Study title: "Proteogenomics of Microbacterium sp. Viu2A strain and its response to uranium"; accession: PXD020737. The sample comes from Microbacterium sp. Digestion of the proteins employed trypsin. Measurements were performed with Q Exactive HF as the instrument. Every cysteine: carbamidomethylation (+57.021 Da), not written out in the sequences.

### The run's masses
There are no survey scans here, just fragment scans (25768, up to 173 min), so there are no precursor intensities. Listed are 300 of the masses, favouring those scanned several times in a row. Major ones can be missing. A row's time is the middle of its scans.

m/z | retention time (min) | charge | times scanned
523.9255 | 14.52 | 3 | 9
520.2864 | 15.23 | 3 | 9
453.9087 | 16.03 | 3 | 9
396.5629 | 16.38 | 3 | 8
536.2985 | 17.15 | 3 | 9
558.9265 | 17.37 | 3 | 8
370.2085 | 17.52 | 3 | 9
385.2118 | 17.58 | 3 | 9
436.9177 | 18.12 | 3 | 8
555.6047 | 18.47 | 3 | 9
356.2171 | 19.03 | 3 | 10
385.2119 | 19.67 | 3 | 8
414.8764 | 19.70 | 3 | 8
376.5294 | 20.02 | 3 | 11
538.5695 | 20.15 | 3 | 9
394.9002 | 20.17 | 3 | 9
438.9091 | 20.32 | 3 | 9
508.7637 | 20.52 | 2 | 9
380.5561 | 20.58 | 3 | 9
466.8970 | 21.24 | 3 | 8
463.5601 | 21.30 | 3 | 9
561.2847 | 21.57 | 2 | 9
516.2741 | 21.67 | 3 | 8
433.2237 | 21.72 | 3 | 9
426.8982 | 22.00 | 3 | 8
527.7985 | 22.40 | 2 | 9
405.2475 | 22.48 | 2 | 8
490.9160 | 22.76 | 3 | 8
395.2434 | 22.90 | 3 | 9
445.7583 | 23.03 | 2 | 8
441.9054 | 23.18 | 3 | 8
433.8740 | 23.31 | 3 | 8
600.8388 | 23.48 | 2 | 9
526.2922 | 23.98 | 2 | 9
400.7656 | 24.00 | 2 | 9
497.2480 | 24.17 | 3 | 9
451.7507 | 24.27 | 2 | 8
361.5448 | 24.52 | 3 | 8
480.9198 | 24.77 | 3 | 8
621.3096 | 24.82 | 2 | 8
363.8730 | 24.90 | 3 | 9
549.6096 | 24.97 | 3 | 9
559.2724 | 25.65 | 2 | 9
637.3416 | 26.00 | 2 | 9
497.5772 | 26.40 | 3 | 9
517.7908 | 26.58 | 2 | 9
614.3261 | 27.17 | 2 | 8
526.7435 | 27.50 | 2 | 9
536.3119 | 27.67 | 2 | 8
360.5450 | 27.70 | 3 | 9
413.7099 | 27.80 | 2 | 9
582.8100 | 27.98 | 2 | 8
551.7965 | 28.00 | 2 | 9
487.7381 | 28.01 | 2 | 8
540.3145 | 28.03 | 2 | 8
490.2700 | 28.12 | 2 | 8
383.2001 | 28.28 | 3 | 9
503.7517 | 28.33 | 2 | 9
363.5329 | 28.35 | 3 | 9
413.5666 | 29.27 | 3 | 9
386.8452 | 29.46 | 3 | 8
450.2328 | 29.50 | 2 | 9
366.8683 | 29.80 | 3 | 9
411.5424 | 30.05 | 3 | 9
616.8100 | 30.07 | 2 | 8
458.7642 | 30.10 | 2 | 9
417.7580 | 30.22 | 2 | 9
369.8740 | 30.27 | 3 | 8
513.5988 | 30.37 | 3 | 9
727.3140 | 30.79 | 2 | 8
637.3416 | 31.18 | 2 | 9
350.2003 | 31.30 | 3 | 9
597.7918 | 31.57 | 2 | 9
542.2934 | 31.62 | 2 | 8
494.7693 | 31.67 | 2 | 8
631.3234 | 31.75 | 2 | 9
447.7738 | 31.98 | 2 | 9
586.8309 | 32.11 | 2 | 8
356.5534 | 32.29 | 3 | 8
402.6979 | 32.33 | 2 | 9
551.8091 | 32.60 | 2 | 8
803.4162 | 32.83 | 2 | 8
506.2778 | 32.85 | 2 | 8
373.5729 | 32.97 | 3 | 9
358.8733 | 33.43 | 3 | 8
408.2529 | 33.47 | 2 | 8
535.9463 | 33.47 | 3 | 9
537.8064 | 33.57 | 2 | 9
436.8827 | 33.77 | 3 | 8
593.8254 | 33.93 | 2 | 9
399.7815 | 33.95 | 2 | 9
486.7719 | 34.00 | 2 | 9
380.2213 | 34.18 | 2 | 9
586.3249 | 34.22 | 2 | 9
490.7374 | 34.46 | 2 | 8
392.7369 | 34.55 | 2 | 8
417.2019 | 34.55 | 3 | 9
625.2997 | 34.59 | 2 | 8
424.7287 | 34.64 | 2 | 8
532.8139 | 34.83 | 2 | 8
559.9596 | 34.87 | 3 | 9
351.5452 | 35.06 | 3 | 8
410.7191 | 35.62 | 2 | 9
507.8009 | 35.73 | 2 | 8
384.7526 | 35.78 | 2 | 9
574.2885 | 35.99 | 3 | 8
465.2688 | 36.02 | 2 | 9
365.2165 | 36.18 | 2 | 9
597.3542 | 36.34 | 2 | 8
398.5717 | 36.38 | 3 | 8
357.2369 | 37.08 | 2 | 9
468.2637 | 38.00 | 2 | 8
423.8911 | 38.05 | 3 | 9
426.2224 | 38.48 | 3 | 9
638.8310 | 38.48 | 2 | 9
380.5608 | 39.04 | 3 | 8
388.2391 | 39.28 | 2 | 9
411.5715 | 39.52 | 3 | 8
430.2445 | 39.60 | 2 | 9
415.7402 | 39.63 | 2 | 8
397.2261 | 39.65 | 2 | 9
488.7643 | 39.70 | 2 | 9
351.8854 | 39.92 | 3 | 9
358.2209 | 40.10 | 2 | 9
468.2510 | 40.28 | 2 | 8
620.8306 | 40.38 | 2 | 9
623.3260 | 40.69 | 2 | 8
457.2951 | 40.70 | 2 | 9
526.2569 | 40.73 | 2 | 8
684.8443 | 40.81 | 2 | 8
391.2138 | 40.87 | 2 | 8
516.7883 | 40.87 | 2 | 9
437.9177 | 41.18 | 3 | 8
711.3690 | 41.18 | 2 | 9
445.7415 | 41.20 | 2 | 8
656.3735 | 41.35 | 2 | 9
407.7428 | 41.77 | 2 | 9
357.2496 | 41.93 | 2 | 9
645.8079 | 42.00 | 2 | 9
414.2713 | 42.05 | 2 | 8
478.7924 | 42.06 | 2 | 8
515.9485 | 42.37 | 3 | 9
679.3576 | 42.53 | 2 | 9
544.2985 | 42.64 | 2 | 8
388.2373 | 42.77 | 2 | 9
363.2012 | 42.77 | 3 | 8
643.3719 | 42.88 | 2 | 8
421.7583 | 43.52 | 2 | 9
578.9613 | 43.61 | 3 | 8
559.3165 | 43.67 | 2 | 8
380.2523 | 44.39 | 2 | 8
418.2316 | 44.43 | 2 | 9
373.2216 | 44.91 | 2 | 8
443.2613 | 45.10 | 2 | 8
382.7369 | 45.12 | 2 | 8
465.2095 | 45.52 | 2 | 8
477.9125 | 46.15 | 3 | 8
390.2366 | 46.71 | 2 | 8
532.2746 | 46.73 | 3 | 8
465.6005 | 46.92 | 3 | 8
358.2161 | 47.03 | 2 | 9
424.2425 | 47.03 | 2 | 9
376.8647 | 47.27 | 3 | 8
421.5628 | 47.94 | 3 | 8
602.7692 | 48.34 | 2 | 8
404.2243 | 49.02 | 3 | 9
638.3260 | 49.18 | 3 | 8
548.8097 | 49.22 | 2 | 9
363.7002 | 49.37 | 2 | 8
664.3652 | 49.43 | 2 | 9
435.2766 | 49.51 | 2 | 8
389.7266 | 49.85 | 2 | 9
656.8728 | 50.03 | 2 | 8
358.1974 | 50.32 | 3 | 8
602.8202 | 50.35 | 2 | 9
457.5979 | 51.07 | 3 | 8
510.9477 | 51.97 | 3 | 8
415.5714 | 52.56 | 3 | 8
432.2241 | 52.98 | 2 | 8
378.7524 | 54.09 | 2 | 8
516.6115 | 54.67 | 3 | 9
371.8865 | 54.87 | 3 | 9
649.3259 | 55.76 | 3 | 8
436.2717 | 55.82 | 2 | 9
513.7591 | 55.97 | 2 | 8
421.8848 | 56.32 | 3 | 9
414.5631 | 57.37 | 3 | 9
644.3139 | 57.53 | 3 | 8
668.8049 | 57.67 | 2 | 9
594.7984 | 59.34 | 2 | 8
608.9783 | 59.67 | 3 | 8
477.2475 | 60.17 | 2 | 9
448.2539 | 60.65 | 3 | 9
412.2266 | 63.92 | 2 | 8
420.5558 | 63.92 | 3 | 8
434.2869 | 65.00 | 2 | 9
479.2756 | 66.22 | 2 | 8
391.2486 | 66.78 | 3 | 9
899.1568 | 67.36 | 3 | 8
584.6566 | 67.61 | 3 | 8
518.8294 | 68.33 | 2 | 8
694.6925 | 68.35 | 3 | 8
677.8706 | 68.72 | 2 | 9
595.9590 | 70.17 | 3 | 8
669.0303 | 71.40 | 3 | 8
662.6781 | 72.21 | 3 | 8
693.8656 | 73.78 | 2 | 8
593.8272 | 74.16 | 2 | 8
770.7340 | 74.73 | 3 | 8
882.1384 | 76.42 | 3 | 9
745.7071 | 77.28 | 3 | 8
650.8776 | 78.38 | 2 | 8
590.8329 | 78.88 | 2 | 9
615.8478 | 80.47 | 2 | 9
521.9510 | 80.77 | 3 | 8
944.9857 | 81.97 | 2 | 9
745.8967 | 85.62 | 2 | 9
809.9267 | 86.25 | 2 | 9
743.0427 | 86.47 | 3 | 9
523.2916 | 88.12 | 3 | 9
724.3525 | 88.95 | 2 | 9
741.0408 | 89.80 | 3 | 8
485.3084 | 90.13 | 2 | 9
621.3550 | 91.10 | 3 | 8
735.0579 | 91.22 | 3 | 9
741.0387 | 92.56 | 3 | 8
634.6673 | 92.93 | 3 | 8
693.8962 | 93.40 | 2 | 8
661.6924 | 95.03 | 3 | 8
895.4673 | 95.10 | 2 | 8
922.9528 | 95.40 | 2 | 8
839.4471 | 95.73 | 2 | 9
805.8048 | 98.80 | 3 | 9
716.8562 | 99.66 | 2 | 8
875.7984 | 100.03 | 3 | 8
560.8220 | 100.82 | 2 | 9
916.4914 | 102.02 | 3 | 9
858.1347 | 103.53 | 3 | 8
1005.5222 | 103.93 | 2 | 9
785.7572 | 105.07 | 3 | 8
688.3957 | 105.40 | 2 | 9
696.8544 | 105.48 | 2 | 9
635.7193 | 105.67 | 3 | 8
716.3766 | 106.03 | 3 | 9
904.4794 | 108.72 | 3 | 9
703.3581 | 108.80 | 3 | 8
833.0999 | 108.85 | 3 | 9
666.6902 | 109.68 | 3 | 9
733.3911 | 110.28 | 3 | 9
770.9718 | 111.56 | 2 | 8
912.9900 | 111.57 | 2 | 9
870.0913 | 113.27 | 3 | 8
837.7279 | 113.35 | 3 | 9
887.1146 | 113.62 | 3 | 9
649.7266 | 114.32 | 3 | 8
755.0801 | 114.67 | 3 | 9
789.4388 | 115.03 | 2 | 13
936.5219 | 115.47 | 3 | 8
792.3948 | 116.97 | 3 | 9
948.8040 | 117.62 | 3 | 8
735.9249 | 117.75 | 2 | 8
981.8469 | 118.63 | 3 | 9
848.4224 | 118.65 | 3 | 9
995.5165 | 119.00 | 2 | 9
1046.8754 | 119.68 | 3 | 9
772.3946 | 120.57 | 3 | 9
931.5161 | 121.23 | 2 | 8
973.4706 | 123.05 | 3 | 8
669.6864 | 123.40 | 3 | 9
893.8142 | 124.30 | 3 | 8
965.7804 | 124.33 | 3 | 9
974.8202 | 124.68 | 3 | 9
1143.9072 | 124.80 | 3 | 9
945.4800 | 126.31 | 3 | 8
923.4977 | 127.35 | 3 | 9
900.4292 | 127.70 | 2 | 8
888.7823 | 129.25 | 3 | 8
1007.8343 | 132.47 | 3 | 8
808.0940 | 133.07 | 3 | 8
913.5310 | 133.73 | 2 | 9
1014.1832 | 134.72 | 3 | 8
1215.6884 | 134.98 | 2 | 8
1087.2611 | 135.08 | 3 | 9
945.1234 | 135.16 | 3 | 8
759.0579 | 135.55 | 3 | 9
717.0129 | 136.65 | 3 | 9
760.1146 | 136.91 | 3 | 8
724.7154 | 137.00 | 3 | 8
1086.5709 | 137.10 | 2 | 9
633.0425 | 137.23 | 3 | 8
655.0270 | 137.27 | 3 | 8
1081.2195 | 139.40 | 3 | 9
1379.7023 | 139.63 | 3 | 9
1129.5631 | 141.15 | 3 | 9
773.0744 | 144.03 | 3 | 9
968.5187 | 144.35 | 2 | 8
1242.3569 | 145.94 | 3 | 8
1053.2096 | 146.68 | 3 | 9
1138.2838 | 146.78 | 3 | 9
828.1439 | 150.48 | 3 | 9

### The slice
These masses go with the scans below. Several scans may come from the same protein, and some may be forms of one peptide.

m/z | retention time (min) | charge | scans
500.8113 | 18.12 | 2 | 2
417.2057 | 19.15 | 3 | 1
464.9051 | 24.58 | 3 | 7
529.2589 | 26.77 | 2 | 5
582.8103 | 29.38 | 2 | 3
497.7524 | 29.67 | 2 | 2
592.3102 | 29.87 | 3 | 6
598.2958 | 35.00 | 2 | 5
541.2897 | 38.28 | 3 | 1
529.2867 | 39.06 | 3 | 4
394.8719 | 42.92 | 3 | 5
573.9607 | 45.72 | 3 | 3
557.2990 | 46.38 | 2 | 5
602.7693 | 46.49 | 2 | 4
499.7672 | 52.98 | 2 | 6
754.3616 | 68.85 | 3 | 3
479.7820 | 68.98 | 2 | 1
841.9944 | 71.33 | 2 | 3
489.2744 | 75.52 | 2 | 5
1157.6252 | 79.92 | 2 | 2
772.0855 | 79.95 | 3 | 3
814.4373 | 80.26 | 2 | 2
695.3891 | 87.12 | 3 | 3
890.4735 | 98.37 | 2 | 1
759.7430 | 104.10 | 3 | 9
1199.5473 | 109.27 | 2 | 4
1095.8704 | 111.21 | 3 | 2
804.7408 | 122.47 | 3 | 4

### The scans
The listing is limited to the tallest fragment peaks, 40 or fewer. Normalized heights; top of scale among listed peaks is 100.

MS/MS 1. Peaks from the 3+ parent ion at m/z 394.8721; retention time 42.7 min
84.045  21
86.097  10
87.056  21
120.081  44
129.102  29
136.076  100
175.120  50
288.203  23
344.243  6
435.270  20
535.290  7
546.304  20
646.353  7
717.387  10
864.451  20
Annotation:
mz,ion
175.120,y(1)+ +R
288.203,y(2)+ +L
435.270,y(3)+ +F
546.304,y(4)-NH3+
87.056,a(1)+
84.045,imm(E-H2O)
86.097,imm(L/I)
120.081,imm(F)
136.076,imm(Y)
Shortlist:
- NGERYQFLR (very likely)

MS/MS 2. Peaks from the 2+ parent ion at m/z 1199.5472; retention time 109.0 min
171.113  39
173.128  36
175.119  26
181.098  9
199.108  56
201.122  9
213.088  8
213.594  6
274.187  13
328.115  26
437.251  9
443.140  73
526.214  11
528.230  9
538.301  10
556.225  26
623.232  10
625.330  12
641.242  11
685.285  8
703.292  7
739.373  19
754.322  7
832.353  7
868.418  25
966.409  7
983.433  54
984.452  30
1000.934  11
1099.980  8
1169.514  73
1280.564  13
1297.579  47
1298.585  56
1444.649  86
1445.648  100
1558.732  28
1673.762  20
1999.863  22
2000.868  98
Annotation:
mz,ion
175.119,y(1)+ +R
274.187,y(2)+ +V
437.251,y(3)+ +Y
538.301,y(4)+ +T
625.330,y(5)+ +S
739.373,y(6)+ +N
868.418,y(7)+ +E
983.433,y(8)+ +D
1169.514,y(9)+ +W
1297.579,y(10)+ +Q
1444.649,y(11)+ +F
1999.863,y(16)+
201.122,b(2)+ +SL
966.409,y(8)-NH3+
1280.564,y(10)-NH3+
173.128,a(2)+
171.113,int PT-CO
181.098,int PT-H2O
199.108,int PT
213.088,int PD
328.115,int PDD
443.140,int PDDD
526.214,int PTPDD
556.225,int PDDDI
641.242,int PTPDDD
703.292,int PDDDIF
1298.585,y(10)+ M+1
1445.648,y(11)+ M+1
Shortlist:
- SLPTPDDDIFQWDENSTYVR (near certain)

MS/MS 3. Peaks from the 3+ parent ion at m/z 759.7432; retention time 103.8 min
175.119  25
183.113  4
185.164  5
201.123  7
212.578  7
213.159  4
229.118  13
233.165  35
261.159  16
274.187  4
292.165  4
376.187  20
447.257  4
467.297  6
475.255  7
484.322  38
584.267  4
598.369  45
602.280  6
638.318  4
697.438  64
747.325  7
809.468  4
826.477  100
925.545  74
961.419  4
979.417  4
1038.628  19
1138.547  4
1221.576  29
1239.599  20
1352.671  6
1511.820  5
Annotation:
mz,ion
175.119,y(1)+ +R
274.187,y(2)+ +V
484.322,y(4)+ +PL
598.369,y(5)+ +N
697.438,y(6)+ +V
826.477,y(7)+ +E
925.545,y(8)+ +V
1038.628,y(9)+ +L
261.159,b(2)+ +LF
376.187,b(3)+ +D
475.255,b(4)+ +V
638.318,b(5)+ +Y
1138.547,b(10)+
1239.599,b(11)+ +T
1352.671,b(12)+ +L
467.297,y(4)-NH3+
1221.576,b(11)-H2O+
233.165,a(2)+
447.257,a(4)+
185.164,int LV-CO
201.123,int VE-CO
213.159,int LV
229.118,int VE
292.165,int YK
Shortlist:
- LFDVYKGEDATLVEVNPLVR (near certain)

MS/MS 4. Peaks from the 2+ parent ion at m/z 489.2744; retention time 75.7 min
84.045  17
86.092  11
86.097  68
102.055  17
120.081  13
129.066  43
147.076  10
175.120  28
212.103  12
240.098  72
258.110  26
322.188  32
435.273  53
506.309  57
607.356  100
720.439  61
Annotation: -
Shortlist: none found

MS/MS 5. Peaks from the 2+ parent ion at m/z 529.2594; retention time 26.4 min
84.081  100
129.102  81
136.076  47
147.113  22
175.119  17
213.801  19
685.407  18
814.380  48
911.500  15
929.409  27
Annotation:
mz,ion
175.119,y(1)+ +R
814.380,y(7)+
929.409,y(8)+ +D
84.081,imm(K-NH3)
Shortlist:
- KDFNSFGSR (very likely)

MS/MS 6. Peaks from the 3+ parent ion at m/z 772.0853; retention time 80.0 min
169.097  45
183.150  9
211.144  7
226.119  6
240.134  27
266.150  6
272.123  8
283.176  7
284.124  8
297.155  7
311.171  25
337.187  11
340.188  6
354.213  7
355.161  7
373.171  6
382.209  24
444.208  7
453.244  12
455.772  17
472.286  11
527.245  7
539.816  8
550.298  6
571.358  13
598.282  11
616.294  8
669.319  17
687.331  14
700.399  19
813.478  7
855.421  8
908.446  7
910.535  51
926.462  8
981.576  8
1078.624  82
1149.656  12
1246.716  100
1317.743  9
Annotation:
mz,ion
472.286,y(4)+
571.358,y(5)+ +V
700.399,y(6)+ +E
813.478,y(7)+ +L
910.535,y(8)+ +P
455.772,y(8)++
981.576,y(9)+ +A
1078.624,y(10)+ +P
539.816,y(10)++
1149.656,y(11)+ +A
1246.716,y(12)+ +P
1317.743,y(13)+ +A
272.123,b(3)+ +AAE
373.171,b(4)+ +T
444.208,b(5)+ +A
616.294,b(7)+ +TA
687.331,b(8)+ +A
855.421,b(10)+ +PA
926.462,b(11)+ +A
355.161,b(4)-H2O+
527.245,b(6)-H2O+
598.282,b(7)-H2O+
669.319,b(8)-H2O+
908.446,b(11)-H2O+
169.097,int AP
183.150,int PL-CO
211.144,int PL
240.134,int AAP
266.150,int PAP
311.171,int AAPA
337.187,int APAP
340.188,int PLE
382.209,int PAAAA
Shortlist:
- AAETATAAPAAAAPAPAPLEVSPLR (near certain)

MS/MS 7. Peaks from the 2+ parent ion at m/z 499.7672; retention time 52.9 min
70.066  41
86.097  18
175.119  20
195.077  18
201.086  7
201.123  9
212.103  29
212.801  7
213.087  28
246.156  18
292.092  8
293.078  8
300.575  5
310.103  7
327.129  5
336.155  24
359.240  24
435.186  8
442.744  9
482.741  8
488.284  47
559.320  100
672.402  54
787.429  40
Annotation:
mz,ion
175.119,y(1)+ +R
246.156,y(2)+ +A
359.240,y(3)+ +L
488.284,y(4)+ +E
559.320,y(5)+ +A
672.402,y(6)+ +I
787.429,y(7)+ +D
442.744,y(8)++ +P
212.103,b(2)+ +NP
327.129,b(3)+ +D
195.077,b(2)-NH3+
310.103,b(3)-NH3+
201.086,int AE
213.087,int PD
70.066,imm(P)
86.097,imm(L/I)
Shortlist:
- NPDIAELAR (near certain)

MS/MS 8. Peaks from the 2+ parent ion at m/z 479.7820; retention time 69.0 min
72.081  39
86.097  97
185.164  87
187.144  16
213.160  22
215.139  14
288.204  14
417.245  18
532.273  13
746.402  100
Annotation:
mz,ion
288.204,y(2)+ +LR
417.245,y(3)+ +E
532.273,y(4)+ +D
746.402,y(6)+ +TL
213.160,b(2)+ +VI
185.164,a(2)+
187.144,int IT-CO
215.139,int IT
72.081,imm(V)
86.097,imm(L/I)
Shortlist:
- VITLDELR (near certain)

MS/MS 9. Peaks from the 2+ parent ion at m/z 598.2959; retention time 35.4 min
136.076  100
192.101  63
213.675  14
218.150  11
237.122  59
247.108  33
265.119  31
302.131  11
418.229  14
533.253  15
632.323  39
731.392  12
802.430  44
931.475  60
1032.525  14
Annotation:
mz,ion
218.150,y(2)+ +AK
418.229,y(4)+ +AE
533.253,y(5)+ +D
632.323,y(6)+ +V
731.392,y(7)+ +V
802.430,y(8)+ +A
931.475,y(9)+ +E
1032.525,y(10)+ +T
265.119,b(2)+ +YT
247.108,b(2)-H2O+
237.122,a(2)+
136.076,imm(Y)
Shortlist:
- YTEAVVDAEAK (near certain)

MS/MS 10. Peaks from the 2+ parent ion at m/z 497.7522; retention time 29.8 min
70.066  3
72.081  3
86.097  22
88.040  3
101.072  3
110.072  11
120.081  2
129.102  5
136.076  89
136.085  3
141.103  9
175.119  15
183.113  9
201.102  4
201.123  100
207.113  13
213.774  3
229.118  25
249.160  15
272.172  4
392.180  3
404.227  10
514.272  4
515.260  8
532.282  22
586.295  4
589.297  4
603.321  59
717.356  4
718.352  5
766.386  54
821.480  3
Annotation:
mz,ion
175.119,y(1)+ +R
404.227,y(3)+ +TQ
532.282,y(4)+ +Q
603.321,y(5)+ +A
766.386,y(6)+ +Y
229.118,b(2)+ +DL
392.180,b(3)+ +Y
514.272,y(4)-H2O+
515.260,y(4)-NH3+
586.295,y(5)-NH3+
88.040,a(1)+
201.123,a(2)+
86.097,imm(L/I)
101.072,imm(Q)
136.076,imm(Y)
Shortlist:
- DLYAQTQR (near certain)

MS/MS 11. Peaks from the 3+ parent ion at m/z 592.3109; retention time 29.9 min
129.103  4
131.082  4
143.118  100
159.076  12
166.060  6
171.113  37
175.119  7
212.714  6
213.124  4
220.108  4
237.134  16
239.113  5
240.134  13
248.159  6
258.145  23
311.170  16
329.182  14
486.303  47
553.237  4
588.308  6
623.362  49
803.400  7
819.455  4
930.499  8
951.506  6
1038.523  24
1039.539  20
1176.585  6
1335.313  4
Annotation:
mz,ion
175.119,y(1)+ +R
486.303,y(4)+ +PLT
623.362,y(5)+ +H
951.506,y(8)+ +NVD
171.113,b(2)+ +AV
258.145,b(3)+ +S
329.182,b(4)+ +A
819.455,y(7)-H2O+
240.134,b(3)-H2O+
311.170,b(4)-H2O+
143.118,a(2)+
131.082,int SA-CO
159.076,int SA
239.113,int TH
Shortlist:
- AVSAVATHSNVDHPLTR (near certain)

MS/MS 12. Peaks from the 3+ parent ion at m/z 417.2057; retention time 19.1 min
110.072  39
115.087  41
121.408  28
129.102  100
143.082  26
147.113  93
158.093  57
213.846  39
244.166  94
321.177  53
Annotation:
mz,ion
147.113,y(1)+ +K
244.166,y(2)+ +P
143.082,b(2)+ +AA
129.102,y(1)-H2O+
115.087,a(2)+
Shortlist:
- AAM[+15.9949]SNLRMDPK (toss-up)
- AAMSNLRM[+15.9949]DPK (long shot)
Too few site-determining ions to place the modification firmly.

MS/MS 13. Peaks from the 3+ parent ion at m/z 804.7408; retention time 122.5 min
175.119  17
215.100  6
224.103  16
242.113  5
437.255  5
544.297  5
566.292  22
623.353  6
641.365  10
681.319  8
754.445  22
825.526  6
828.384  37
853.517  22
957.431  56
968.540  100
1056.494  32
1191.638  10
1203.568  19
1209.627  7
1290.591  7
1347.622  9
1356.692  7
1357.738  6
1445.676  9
Annotation:
mz,ion
175.119,y(1)+ +R
437.255,y(3)+ +YV
566.292,y(4)+ +E
681.319,y(5)+ +D
828.384,y(6)+ +F
957.431,y(7)+ +E
1056.494,y(8)+ +V
1203.568,y(9)+ +F
1290.591,y(10)+ +S
1347.622,y(11)+ +G
641.365,b(5)+
754.445,b(6)+ +L
853.517,b(7)+ +V
968.540,b(8)+ +D
1209.627,b(11)+ +PGS
1356.692,b(12)+ +F
623.353,b(5)-H2O+
1191.638,b(11)-H2O+
215.100,int VD
224.103,int PGS-H2O
242.113,int PGS
Shortlist:
- ERIELLVDPGSFVEFDEYVR (near certain)

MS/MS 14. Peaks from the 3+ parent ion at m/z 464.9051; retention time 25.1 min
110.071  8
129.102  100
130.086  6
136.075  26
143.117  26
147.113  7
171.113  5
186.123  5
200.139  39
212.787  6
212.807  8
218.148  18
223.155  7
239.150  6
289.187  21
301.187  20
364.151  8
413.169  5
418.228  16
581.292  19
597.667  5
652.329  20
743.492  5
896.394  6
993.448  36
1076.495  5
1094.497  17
Annotation:
mz,ion
147.113,y(1)+ +K
218.148,y(2)+ +A
289.187,y(3)+ +A
418.228,y(4)+ +E
581.292,y(5)+ +Y
652.329,y(6)+ +A
896.394,y(8)+ +DE
993.448,y(9)+ +P
1094.497,y(10)+ +T
171.113,b(2)+ +VA
129.102,y(1)-H2O+
130.086,y(1)-NH3+
200.139,y(2)-H2O+
1076.495,y(10)-H2O+
143.117,a(2)+
301.187,int AKT
364.151,int EAY
413.169,int PDEA
136.075,imm(Y)
Shortlist:
- VAKTPDEAYEAAK (near certain)

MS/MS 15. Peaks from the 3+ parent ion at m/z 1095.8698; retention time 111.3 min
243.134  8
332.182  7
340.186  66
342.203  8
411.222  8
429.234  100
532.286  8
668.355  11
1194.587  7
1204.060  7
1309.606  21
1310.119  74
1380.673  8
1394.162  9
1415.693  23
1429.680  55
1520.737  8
Annotation:
mz,ion
332.182,y(3)+ +IEA
429.234,y(4)+ +P
668.355,y(7)+ +PAA
342.203,b(3)+ +IVE
1309.606,b(23)++
411.222,y(4)-H2O+
340.186,int PEL
532.286,int DRFL
Shortlist:
- IVEEGGPELADRLENEGYDRFLDPAAPIEA (toss-up)

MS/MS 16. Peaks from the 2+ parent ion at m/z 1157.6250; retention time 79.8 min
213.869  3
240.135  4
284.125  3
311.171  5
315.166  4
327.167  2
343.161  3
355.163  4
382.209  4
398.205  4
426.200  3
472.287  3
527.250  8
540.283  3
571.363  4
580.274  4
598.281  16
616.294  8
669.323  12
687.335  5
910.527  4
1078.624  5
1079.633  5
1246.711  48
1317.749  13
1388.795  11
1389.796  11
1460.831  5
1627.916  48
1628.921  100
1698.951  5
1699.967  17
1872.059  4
Same neutral mass as scan 6, at another charge and at about the same time. Shared peaks include scan 6's b(7)+, b(8)+, y(4)+, y(8)+, y(10)+, y(12)+ and y(13)+.
Annotation:
mz,ion
472.287,y(4)+
910.527,y(8)+
1078.624,y(10)+ +PA
1246.711,y(12)+ +PA
1317.749,y(13)+ +A
1388.795,y(14)+ +A
1627.916,y(17)+ +PAA
1698.951,y(18)+ +A
616.294,b(7)+
687.335,b(8)+ +A
355.163,b(4)-H2O+
426.200,b(5)-H2O+
527.250,b(6)-H2O+
598.281,b(7)-H2O+
669.323,b(8)-H2O+
240.135,int AAP
311.171,int AAPA
315.166,int ATAA
382.209,int PAAAA
1079.633,y(10)+ M+1
1389.796,y(14)+ M+1
Shortlist:
- AAETATAAPAAAAPAPAPLEVSPLR (very likely)

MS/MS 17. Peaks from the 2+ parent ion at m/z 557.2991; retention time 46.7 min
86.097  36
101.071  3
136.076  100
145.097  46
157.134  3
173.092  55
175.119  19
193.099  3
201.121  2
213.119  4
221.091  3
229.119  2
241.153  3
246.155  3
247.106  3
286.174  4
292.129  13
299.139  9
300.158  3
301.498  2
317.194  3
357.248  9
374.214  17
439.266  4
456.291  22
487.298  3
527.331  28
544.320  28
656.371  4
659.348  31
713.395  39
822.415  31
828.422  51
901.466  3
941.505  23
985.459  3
Annotation:
mz,ion
175.119,y(1)+ +R
456.291,y(4)+ +PAI
527.331,y(5)+ +A
656.371,y(6)+ +E
713.395,y(7)+ +G
828.422,y(8)+ +D
941.505,y(9)+ +L
173.092,b(2)+ +TA
286.174,b(3)+ +L
439.266,y(4)-NH3+
145.097,a(2)+
201.121,int LD-CO
229.119,int LD
300.158,int ALD
86.097,imm(L/I)
Shortlist:
- TALDGEAPAIR (very likely)
- TAIDGEAPAIR (long shot)
Leucine and isoleucine cannot be told apart here.

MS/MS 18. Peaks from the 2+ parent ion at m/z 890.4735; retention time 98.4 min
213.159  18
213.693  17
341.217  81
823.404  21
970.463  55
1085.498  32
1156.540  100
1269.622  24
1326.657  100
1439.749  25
Annotation:
mz,ion
823.404,y(8)+
970.463,y(9)+ +F
1085.498,y(10)+ +D
1156.540,y(11)+ +A
1269.622,y(12)+ +I
1326.657,y(13)+ +G
1439.749,y(14)+ +I
213.159,b(2)+ +IV
341.217,b(3)+ +Q
Shortlist:
- IVQIGIADFANSAAYAR (near certain)

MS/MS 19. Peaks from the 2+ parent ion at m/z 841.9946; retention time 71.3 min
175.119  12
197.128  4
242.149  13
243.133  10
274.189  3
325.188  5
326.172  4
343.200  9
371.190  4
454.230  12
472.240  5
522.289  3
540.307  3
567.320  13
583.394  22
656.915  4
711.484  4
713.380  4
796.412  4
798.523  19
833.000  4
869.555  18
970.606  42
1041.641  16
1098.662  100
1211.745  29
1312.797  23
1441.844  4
Annotation:
mz,ion
175.119,y(1)+ +R
274.189,y(2)+ +V
583.394,y(5)+ +PLV
711.484,y(6)+ +K
798.523,y(7)+ +S
869.555,y(8)+ +A
970.606,y(9)+ +T
1041.641,y(10)+ +A
1098.662,y(11)+ +G
1211.745,y(12)+ +L
1312.797,y(13)+ +T
1441.844,y(14)+ +E
242.149,b(3)+ +GAL
371.190,b(4)+ +E
472.240,b(5)+ +T
713.380,b(8)+ +LGA
454.230,b(5)-H2O+
567.320,b(6)-H2O+
796.412,b(9)-H2O+
343.200,a(4)+
833.000,precursor-H2O++
243.133,int LE
Shortlist:
- GALETLGATASKPLVVR (near certain)

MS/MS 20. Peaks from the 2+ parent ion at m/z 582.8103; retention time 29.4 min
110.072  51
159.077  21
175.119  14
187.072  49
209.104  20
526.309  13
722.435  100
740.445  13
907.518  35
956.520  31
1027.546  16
Annotation:
mz,ion
175.119,y(1)+ +R
526.309,y(4)+ +TLH
722.435,y(6)+ +PV
907.518,y(9)+ +GGA
187.072,b(2)+ +DA
159.077,a(2)+
110.072,imm(H)
Shortlist:
- DAAGGAPVTLHR (very likely)

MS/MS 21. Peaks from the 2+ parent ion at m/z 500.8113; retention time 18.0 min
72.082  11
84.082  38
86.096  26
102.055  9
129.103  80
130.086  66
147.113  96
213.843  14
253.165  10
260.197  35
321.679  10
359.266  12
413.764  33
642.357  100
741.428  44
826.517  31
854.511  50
Annotation:
mz,ion
147.113,y(1)+ +K
260.197,y(2)+ +L
359.266,y(3)+ +V
642.357,b(5)+
321.679,b(5)++
741.428,b(6)+ +V
854.511,b(7)+ +L
129.103,y(1)-H2O+
130.086,y(1)-NH3+
253.165,b(2)-NH3+
826.517,a(7)+
72.082,imm(V)
84.082,imm(K-NH3)
86.096,imm(L/I)
102.055,imm(E)
Shortlist:
- IRKEDVLK (very likely)

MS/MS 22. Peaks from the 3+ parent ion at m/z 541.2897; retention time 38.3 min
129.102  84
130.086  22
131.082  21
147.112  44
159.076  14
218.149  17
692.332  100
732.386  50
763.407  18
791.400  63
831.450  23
Annotation:
mz,ion
147.112,y(1)+ +K
218.149,y(2)+ +A
732.386,y(7)+
831.450,y(8)+ +V
692.332,b(6)+
791.400,b(7)+ +V
129.102,y(1)-H2O+
130.086,y(1)-NH3+
763.407,a(7)+
Shortlist:
- ARYTEAVVDAEAKAK (very likely)

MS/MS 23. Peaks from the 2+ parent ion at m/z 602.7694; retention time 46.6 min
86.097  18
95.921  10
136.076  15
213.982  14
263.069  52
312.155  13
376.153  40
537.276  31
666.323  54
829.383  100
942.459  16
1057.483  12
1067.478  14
Annotation:
mz,ion
537.276,y(4)+
666.323,y(5)+ +E
829.383,y(6)+ +Y
942.459,y(7)+ +L
1057.483,y(8)+ +D
263.069,b(2)+ +M[+15.9949]D
376.153,b(3)+ +L
312.155,b(3)-CH4SO+
86.097,imm(L/I)
136.076,imm(Y)
Shortlist:
- M[+15.9949]DLYEYQAR (near certain)

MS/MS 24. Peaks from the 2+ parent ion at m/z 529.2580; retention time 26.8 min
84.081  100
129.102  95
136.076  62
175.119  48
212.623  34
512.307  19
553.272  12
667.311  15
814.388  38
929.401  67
Same precursor as scan 5 and at about the same time. Recurring here: that scan's y(1)+, y(7)+ and y(8)+.
Annotation:
mz,ion
175.119,y(1)+ +R
553.272,y(5)+
667.311,y(6)+ +N
814.388,y(7)+ +F
929.401,y(8)+ +D
84.081,imm(K-NH3)
Shortlist:
- KDFNSFGSR (near certain)

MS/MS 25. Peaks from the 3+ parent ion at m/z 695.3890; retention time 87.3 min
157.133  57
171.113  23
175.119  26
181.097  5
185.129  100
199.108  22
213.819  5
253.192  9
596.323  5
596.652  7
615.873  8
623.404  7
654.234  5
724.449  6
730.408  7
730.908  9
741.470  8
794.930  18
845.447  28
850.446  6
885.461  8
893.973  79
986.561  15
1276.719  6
Annotation:
mz,ion
175.119,y(1)+ +R
741.470,y(6)+
615.873,y(10)++
730.408,y(12)++ +ND
794.930,y(13)++ +E
845.447,y(14)++ +T
893.973,y(15)++ +P
596.323,y(15)+++
185.129,b(2)+ +LA
623.404,y(5)-NH3+
724.449,y(6)-NH3+
986.561,y(8)-NH3+
885.461,y(15)-NH3++
157.133,a(2)+
171.113,int PT-CO
181.097,int PT-H2O
199.108,int PT
596.652,y(15)+++ M+1
730.908,y(12)++ M+1
Shortlist:
- LALPTENDNLYVTPLVRR (very likely)

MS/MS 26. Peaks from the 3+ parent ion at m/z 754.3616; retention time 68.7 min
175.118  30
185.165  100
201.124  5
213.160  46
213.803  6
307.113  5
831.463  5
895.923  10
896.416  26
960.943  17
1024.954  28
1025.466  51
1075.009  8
Annotation:
mz,ion
175.118,y(1)+ +R
895.923,y(16)++
1024.954,y(18)++ +EE
213.160,b(2)+ +IV
896.416,b(17)-NH3++
185.165,a(2)+
Shortlist:
- IVEEGGPELADRLENEGYDR (toss-up)

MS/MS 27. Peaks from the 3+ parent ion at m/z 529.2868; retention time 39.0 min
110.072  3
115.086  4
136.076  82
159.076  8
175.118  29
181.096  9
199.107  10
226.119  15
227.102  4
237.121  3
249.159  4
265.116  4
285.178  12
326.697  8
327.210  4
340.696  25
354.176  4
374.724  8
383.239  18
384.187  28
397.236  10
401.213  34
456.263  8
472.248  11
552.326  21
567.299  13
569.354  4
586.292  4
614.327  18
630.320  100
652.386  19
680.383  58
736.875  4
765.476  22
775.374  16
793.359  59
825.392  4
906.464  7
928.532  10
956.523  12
Annotation:
mz,ion
175.118,y(1)+ +R
401.213,y(3)+ +PE
472.248,y(4)+ +A
630.320,y(6)+ +TG
906.464,y(8)+ +LY
736.875,y(13)++
327.210,b(3)+ +IGR
552.326,b(5)+ +PQ
680.383,b(6)+ +Q
340.696,b(6)++
397.236,b(7)++ +L
956.523,b(8)+ +Y
384.187,y(3)-NH3+
775.374,y(7)-H2O+
652.386,a(6)+
928.532,a(8)+
159.076,int TG
199.107,int PE-CO
226.119,int PQ
227.102,int PE
237.121,int YT-CO
265.116,int YT
354.176,int PQQ
136.076,imm(Y)
Shortlist:
- IGRPQQLYTGAPER (near certain)

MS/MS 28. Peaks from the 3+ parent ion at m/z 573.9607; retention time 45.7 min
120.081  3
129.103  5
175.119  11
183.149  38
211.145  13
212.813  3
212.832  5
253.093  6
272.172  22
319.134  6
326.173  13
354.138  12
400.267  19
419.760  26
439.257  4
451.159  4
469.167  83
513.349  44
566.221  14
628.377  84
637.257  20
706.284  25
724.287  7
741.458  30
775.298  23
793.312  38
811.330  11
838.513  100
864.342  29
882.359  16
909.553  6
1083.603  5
Annotation:
mz,ion
175.119,y(1)+ +R
272.172,y(2)+ +P
400.267,y(3)+ +K
513.349,y(4)+ +I
628.377,y(5)+ +D
741.458,y(6)+ +I
838.513,y(7)+ +P
419.760,y(7)++
909.553,y(8)+ +A
1083.603,y(10)+ +SS
354.138,b(3)+ +[+42.0106]-SSH
469.167,b(4)+ +D
566.221,b(5)+ +P
637.257,b(6)+ +A
319.134,b(6)++
724.287,b(7)+ +S
811.330,b(8)+ +S
882.359,b(9)+ +A
451.159,b(4)-H2O+
706.284,b(7)-H2O+
793.312,b(8)-H2O+
864.342,b(9)-H2O+
183.149,int PI-CO
211.145,int PI
253.093,int HD
326.173,int PID
439.257,int PIDI
Shortlist:
- [+42.0106]-SSHDPASSAPIDIKPR (near certain)

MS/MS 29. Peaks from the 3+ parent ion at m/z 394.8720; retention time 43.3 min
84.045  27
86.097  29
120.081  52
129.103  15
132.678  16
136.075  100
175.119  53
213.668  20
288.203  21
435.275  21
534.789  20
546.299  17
The same precursor as scan 1. Shared peaks include that scan's y(1)+, y(2)+ and y(3)+.
Annotation:
mz,ion
175.119,y(1)+ +R
288.203,y(2)+ +L
435.275,y(3)+ +F
534.789,y(8)++
546.299,y(4)-NH3+
84.045,imm(E-H2O)
86.097,imm(L/I)
120.081,imm(F)
136.075,imm(Y)
Shortlist:
- NGERYQFLR (near certain)

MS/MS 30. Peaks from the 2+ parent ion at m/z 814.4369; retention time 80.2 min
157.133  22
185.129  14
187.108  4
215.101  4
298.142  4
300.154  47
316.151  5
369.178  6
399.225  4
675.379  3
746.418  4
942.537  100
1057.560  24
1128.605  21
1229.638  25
Annotation:
mz,ion
675.379,y(6)+
746.418,y(7)+ +A
942.537,y(9)+ +PV
1057.560,y(10)+ +D
1128.605,y(11)+ +A
1229.638,y(12)+ +T
185.129,b(2)+ +AI
300.154,b(3)+ +D
399.225,b(4)+ +V
157.133,a(2)+
187.108,int DV-CO
215.101,int DV
298.142,int DVT-H2O
316.151,int DVT
Shortlist:
- AIDVTADPVATLQSAR (near certain)

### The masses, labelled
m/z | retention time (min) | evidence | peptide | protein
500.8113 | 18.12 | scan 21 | IRKEDVLK | Dihydrolipoamide acetyltransferase component of pyruvate dehydrogenase complex (A0A4Y4BAF7)
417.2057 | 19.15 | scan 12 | AAM[+15.9949]SNLRMDPK (site uncertain) | sufC
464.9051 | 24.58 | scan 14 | VAKTPDEAYEAAK | sucC
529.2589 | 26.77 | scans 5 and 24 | KDFNSFGSR | Aconitate hydratase A (A0AAD3X587)
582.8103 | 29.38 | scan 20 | DAAGGAPVTLHR | cutC
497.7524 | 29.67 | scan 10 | DLYAQTQR | Uncharacterized protein (A0A4Y4BC04)
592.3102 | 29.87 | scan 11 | AVSAVATHSNVDHPLTR | F0F1 ATP synthase subunit gamma (A0ACD4B256)
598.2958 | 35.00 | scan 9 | YTEAVVDAEAK | Acyl-CoA carboxylase subunit beta (A0AAJ5VDB9)
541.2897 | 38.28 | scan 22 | ARYTEAVVDAEAKAK | Acyl-CoA carboxylase subunit beta (A0AAJ5VDB9)
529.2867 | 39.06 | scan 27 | IGRPQQLYTGAPER | gltA
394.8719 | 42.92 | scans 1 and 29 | NGERYQFLR | Aconitate hydratase A (A0AAD3X587)
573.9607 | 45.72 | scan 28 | [+42.0106]-SSHDPASSAPIDIKPR | ilvD
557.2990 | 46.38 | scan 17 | TALDGEAPAIR | sufC
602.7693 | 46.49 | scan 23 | M[+15.9949]DLYEYQAR | sucC
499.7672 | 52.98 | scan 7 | NPDIAELAR | argH
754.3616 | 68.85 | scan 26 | IVEEGGPELADRLENEGYDR (uncertain) | sufC, if the peptide is right
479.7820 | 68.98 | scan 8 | VITLDELR | Formimidoylglutamase (A0A4Y4B4U7)
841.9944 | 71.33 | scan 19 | GALETLGATASKPLVVR | sucC
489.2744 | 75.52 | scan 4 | unknown | -
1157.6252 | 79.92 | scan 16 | AAETATAAPAAAAPAPAPLEVSPLR | Dihydrolipoamide acetyltransferase component of pyruvate dehydrogenase complex (A0A4Y4BAF7)
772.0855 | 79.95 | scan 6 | AAETATAAPAAAAPAPAPLEVSPLR | Dihydrolipoamide acetyltransferase component of pyruvate dehydrogenase complex (A0A4Y4BAF7)
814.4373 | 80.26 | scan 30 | AIDVTADPVATLQSAR | cutC
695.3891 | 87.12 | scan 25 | LALPTENDNLYVTPLVRR | Dihydrolipoamide acetyltransferase component of pyruvate dehydrogenase complex (A0A4Y4BAF7)
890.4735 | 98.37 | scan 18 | IVQIGIADFANSAAYAR | Formimidoylglutamase (A0A4Y4B4U7)
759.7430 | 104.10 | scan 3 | LFDVYKGEDATLVEVNPLVR | sucC
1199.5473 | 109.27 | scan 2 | SLPTPDDDIFQWDENSTYVR | a variant or close relative of Aconitate hydratase A (A0AAD3X587)
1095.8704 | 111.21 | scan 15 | IVEEGGPELADRLENEGYDRFLDPAAPIEA (uncertain) | sufC, if the peptide is right
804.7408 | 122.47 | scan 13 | ERIELLVDPGSFVEFDEYVR | Acyl-CoA carboxylase subunit beta (A0AAJ5VDB9)

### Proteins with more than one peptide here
- Scans 1, 2, 5, 24 and 29: 3 peptides of Aconitate hydratase A (F6W70_08850, A0AAD3X587, Microbacterium maritypicum) or of its close relatives.
- Scans 3, 14, 19 and 23: 4 peptides of Succinate--CoA ligase [ADP-forming] subunit beta (sucC, A0AAD3X1V0, Microbacterium maritypicum). These scans cover residues 1-9, 61-73, 176-195 and 332-348 of its 388 residues.
- Scans 6, 16, 21 and 25: 3 peptides of Dihydrolipoamide acetyltransferase component of pyruvate dehydrogenase complex (MLI01_19820, A0A4Y4BAF7, Microbacterium maritypicum). These scans cover residues 283-300 and 321-353 of its 588 residues.
- Scans 8 and 18: 2 peptides of Formimidoylglutamase (MLI01_06070, A0A4Y4B4U7, Microbacterium maritypicum). These scans cover residues 174-190 and 199-206 of its 310 residues.
- Scans 9, 13 and 22: 3 peptides of Acyl-CoA carboxylase subunit beta (PWF71_05670, A0AAJ5VDB9, Microbacterium maritypicum). These scans cover residues 22-36 and 49-68 of its 532 residues.
- Scans 12 and 17: 2 peptides of ABC transporter ATP-binding protein (sufC, A0A4Y4BCS2, Microbacterium maritypicum). These scans cover residues 110-120 and 128-138 of its 256 residues. Scans 15 and 26 may belong here too.
- Scans 20 and 30: 2 peptides of PF03932 family protein CutC (cutC, A0AAJ5VAC6, Microbacterium maritypicum). These scans cover residues 117-144 of its 245 residues.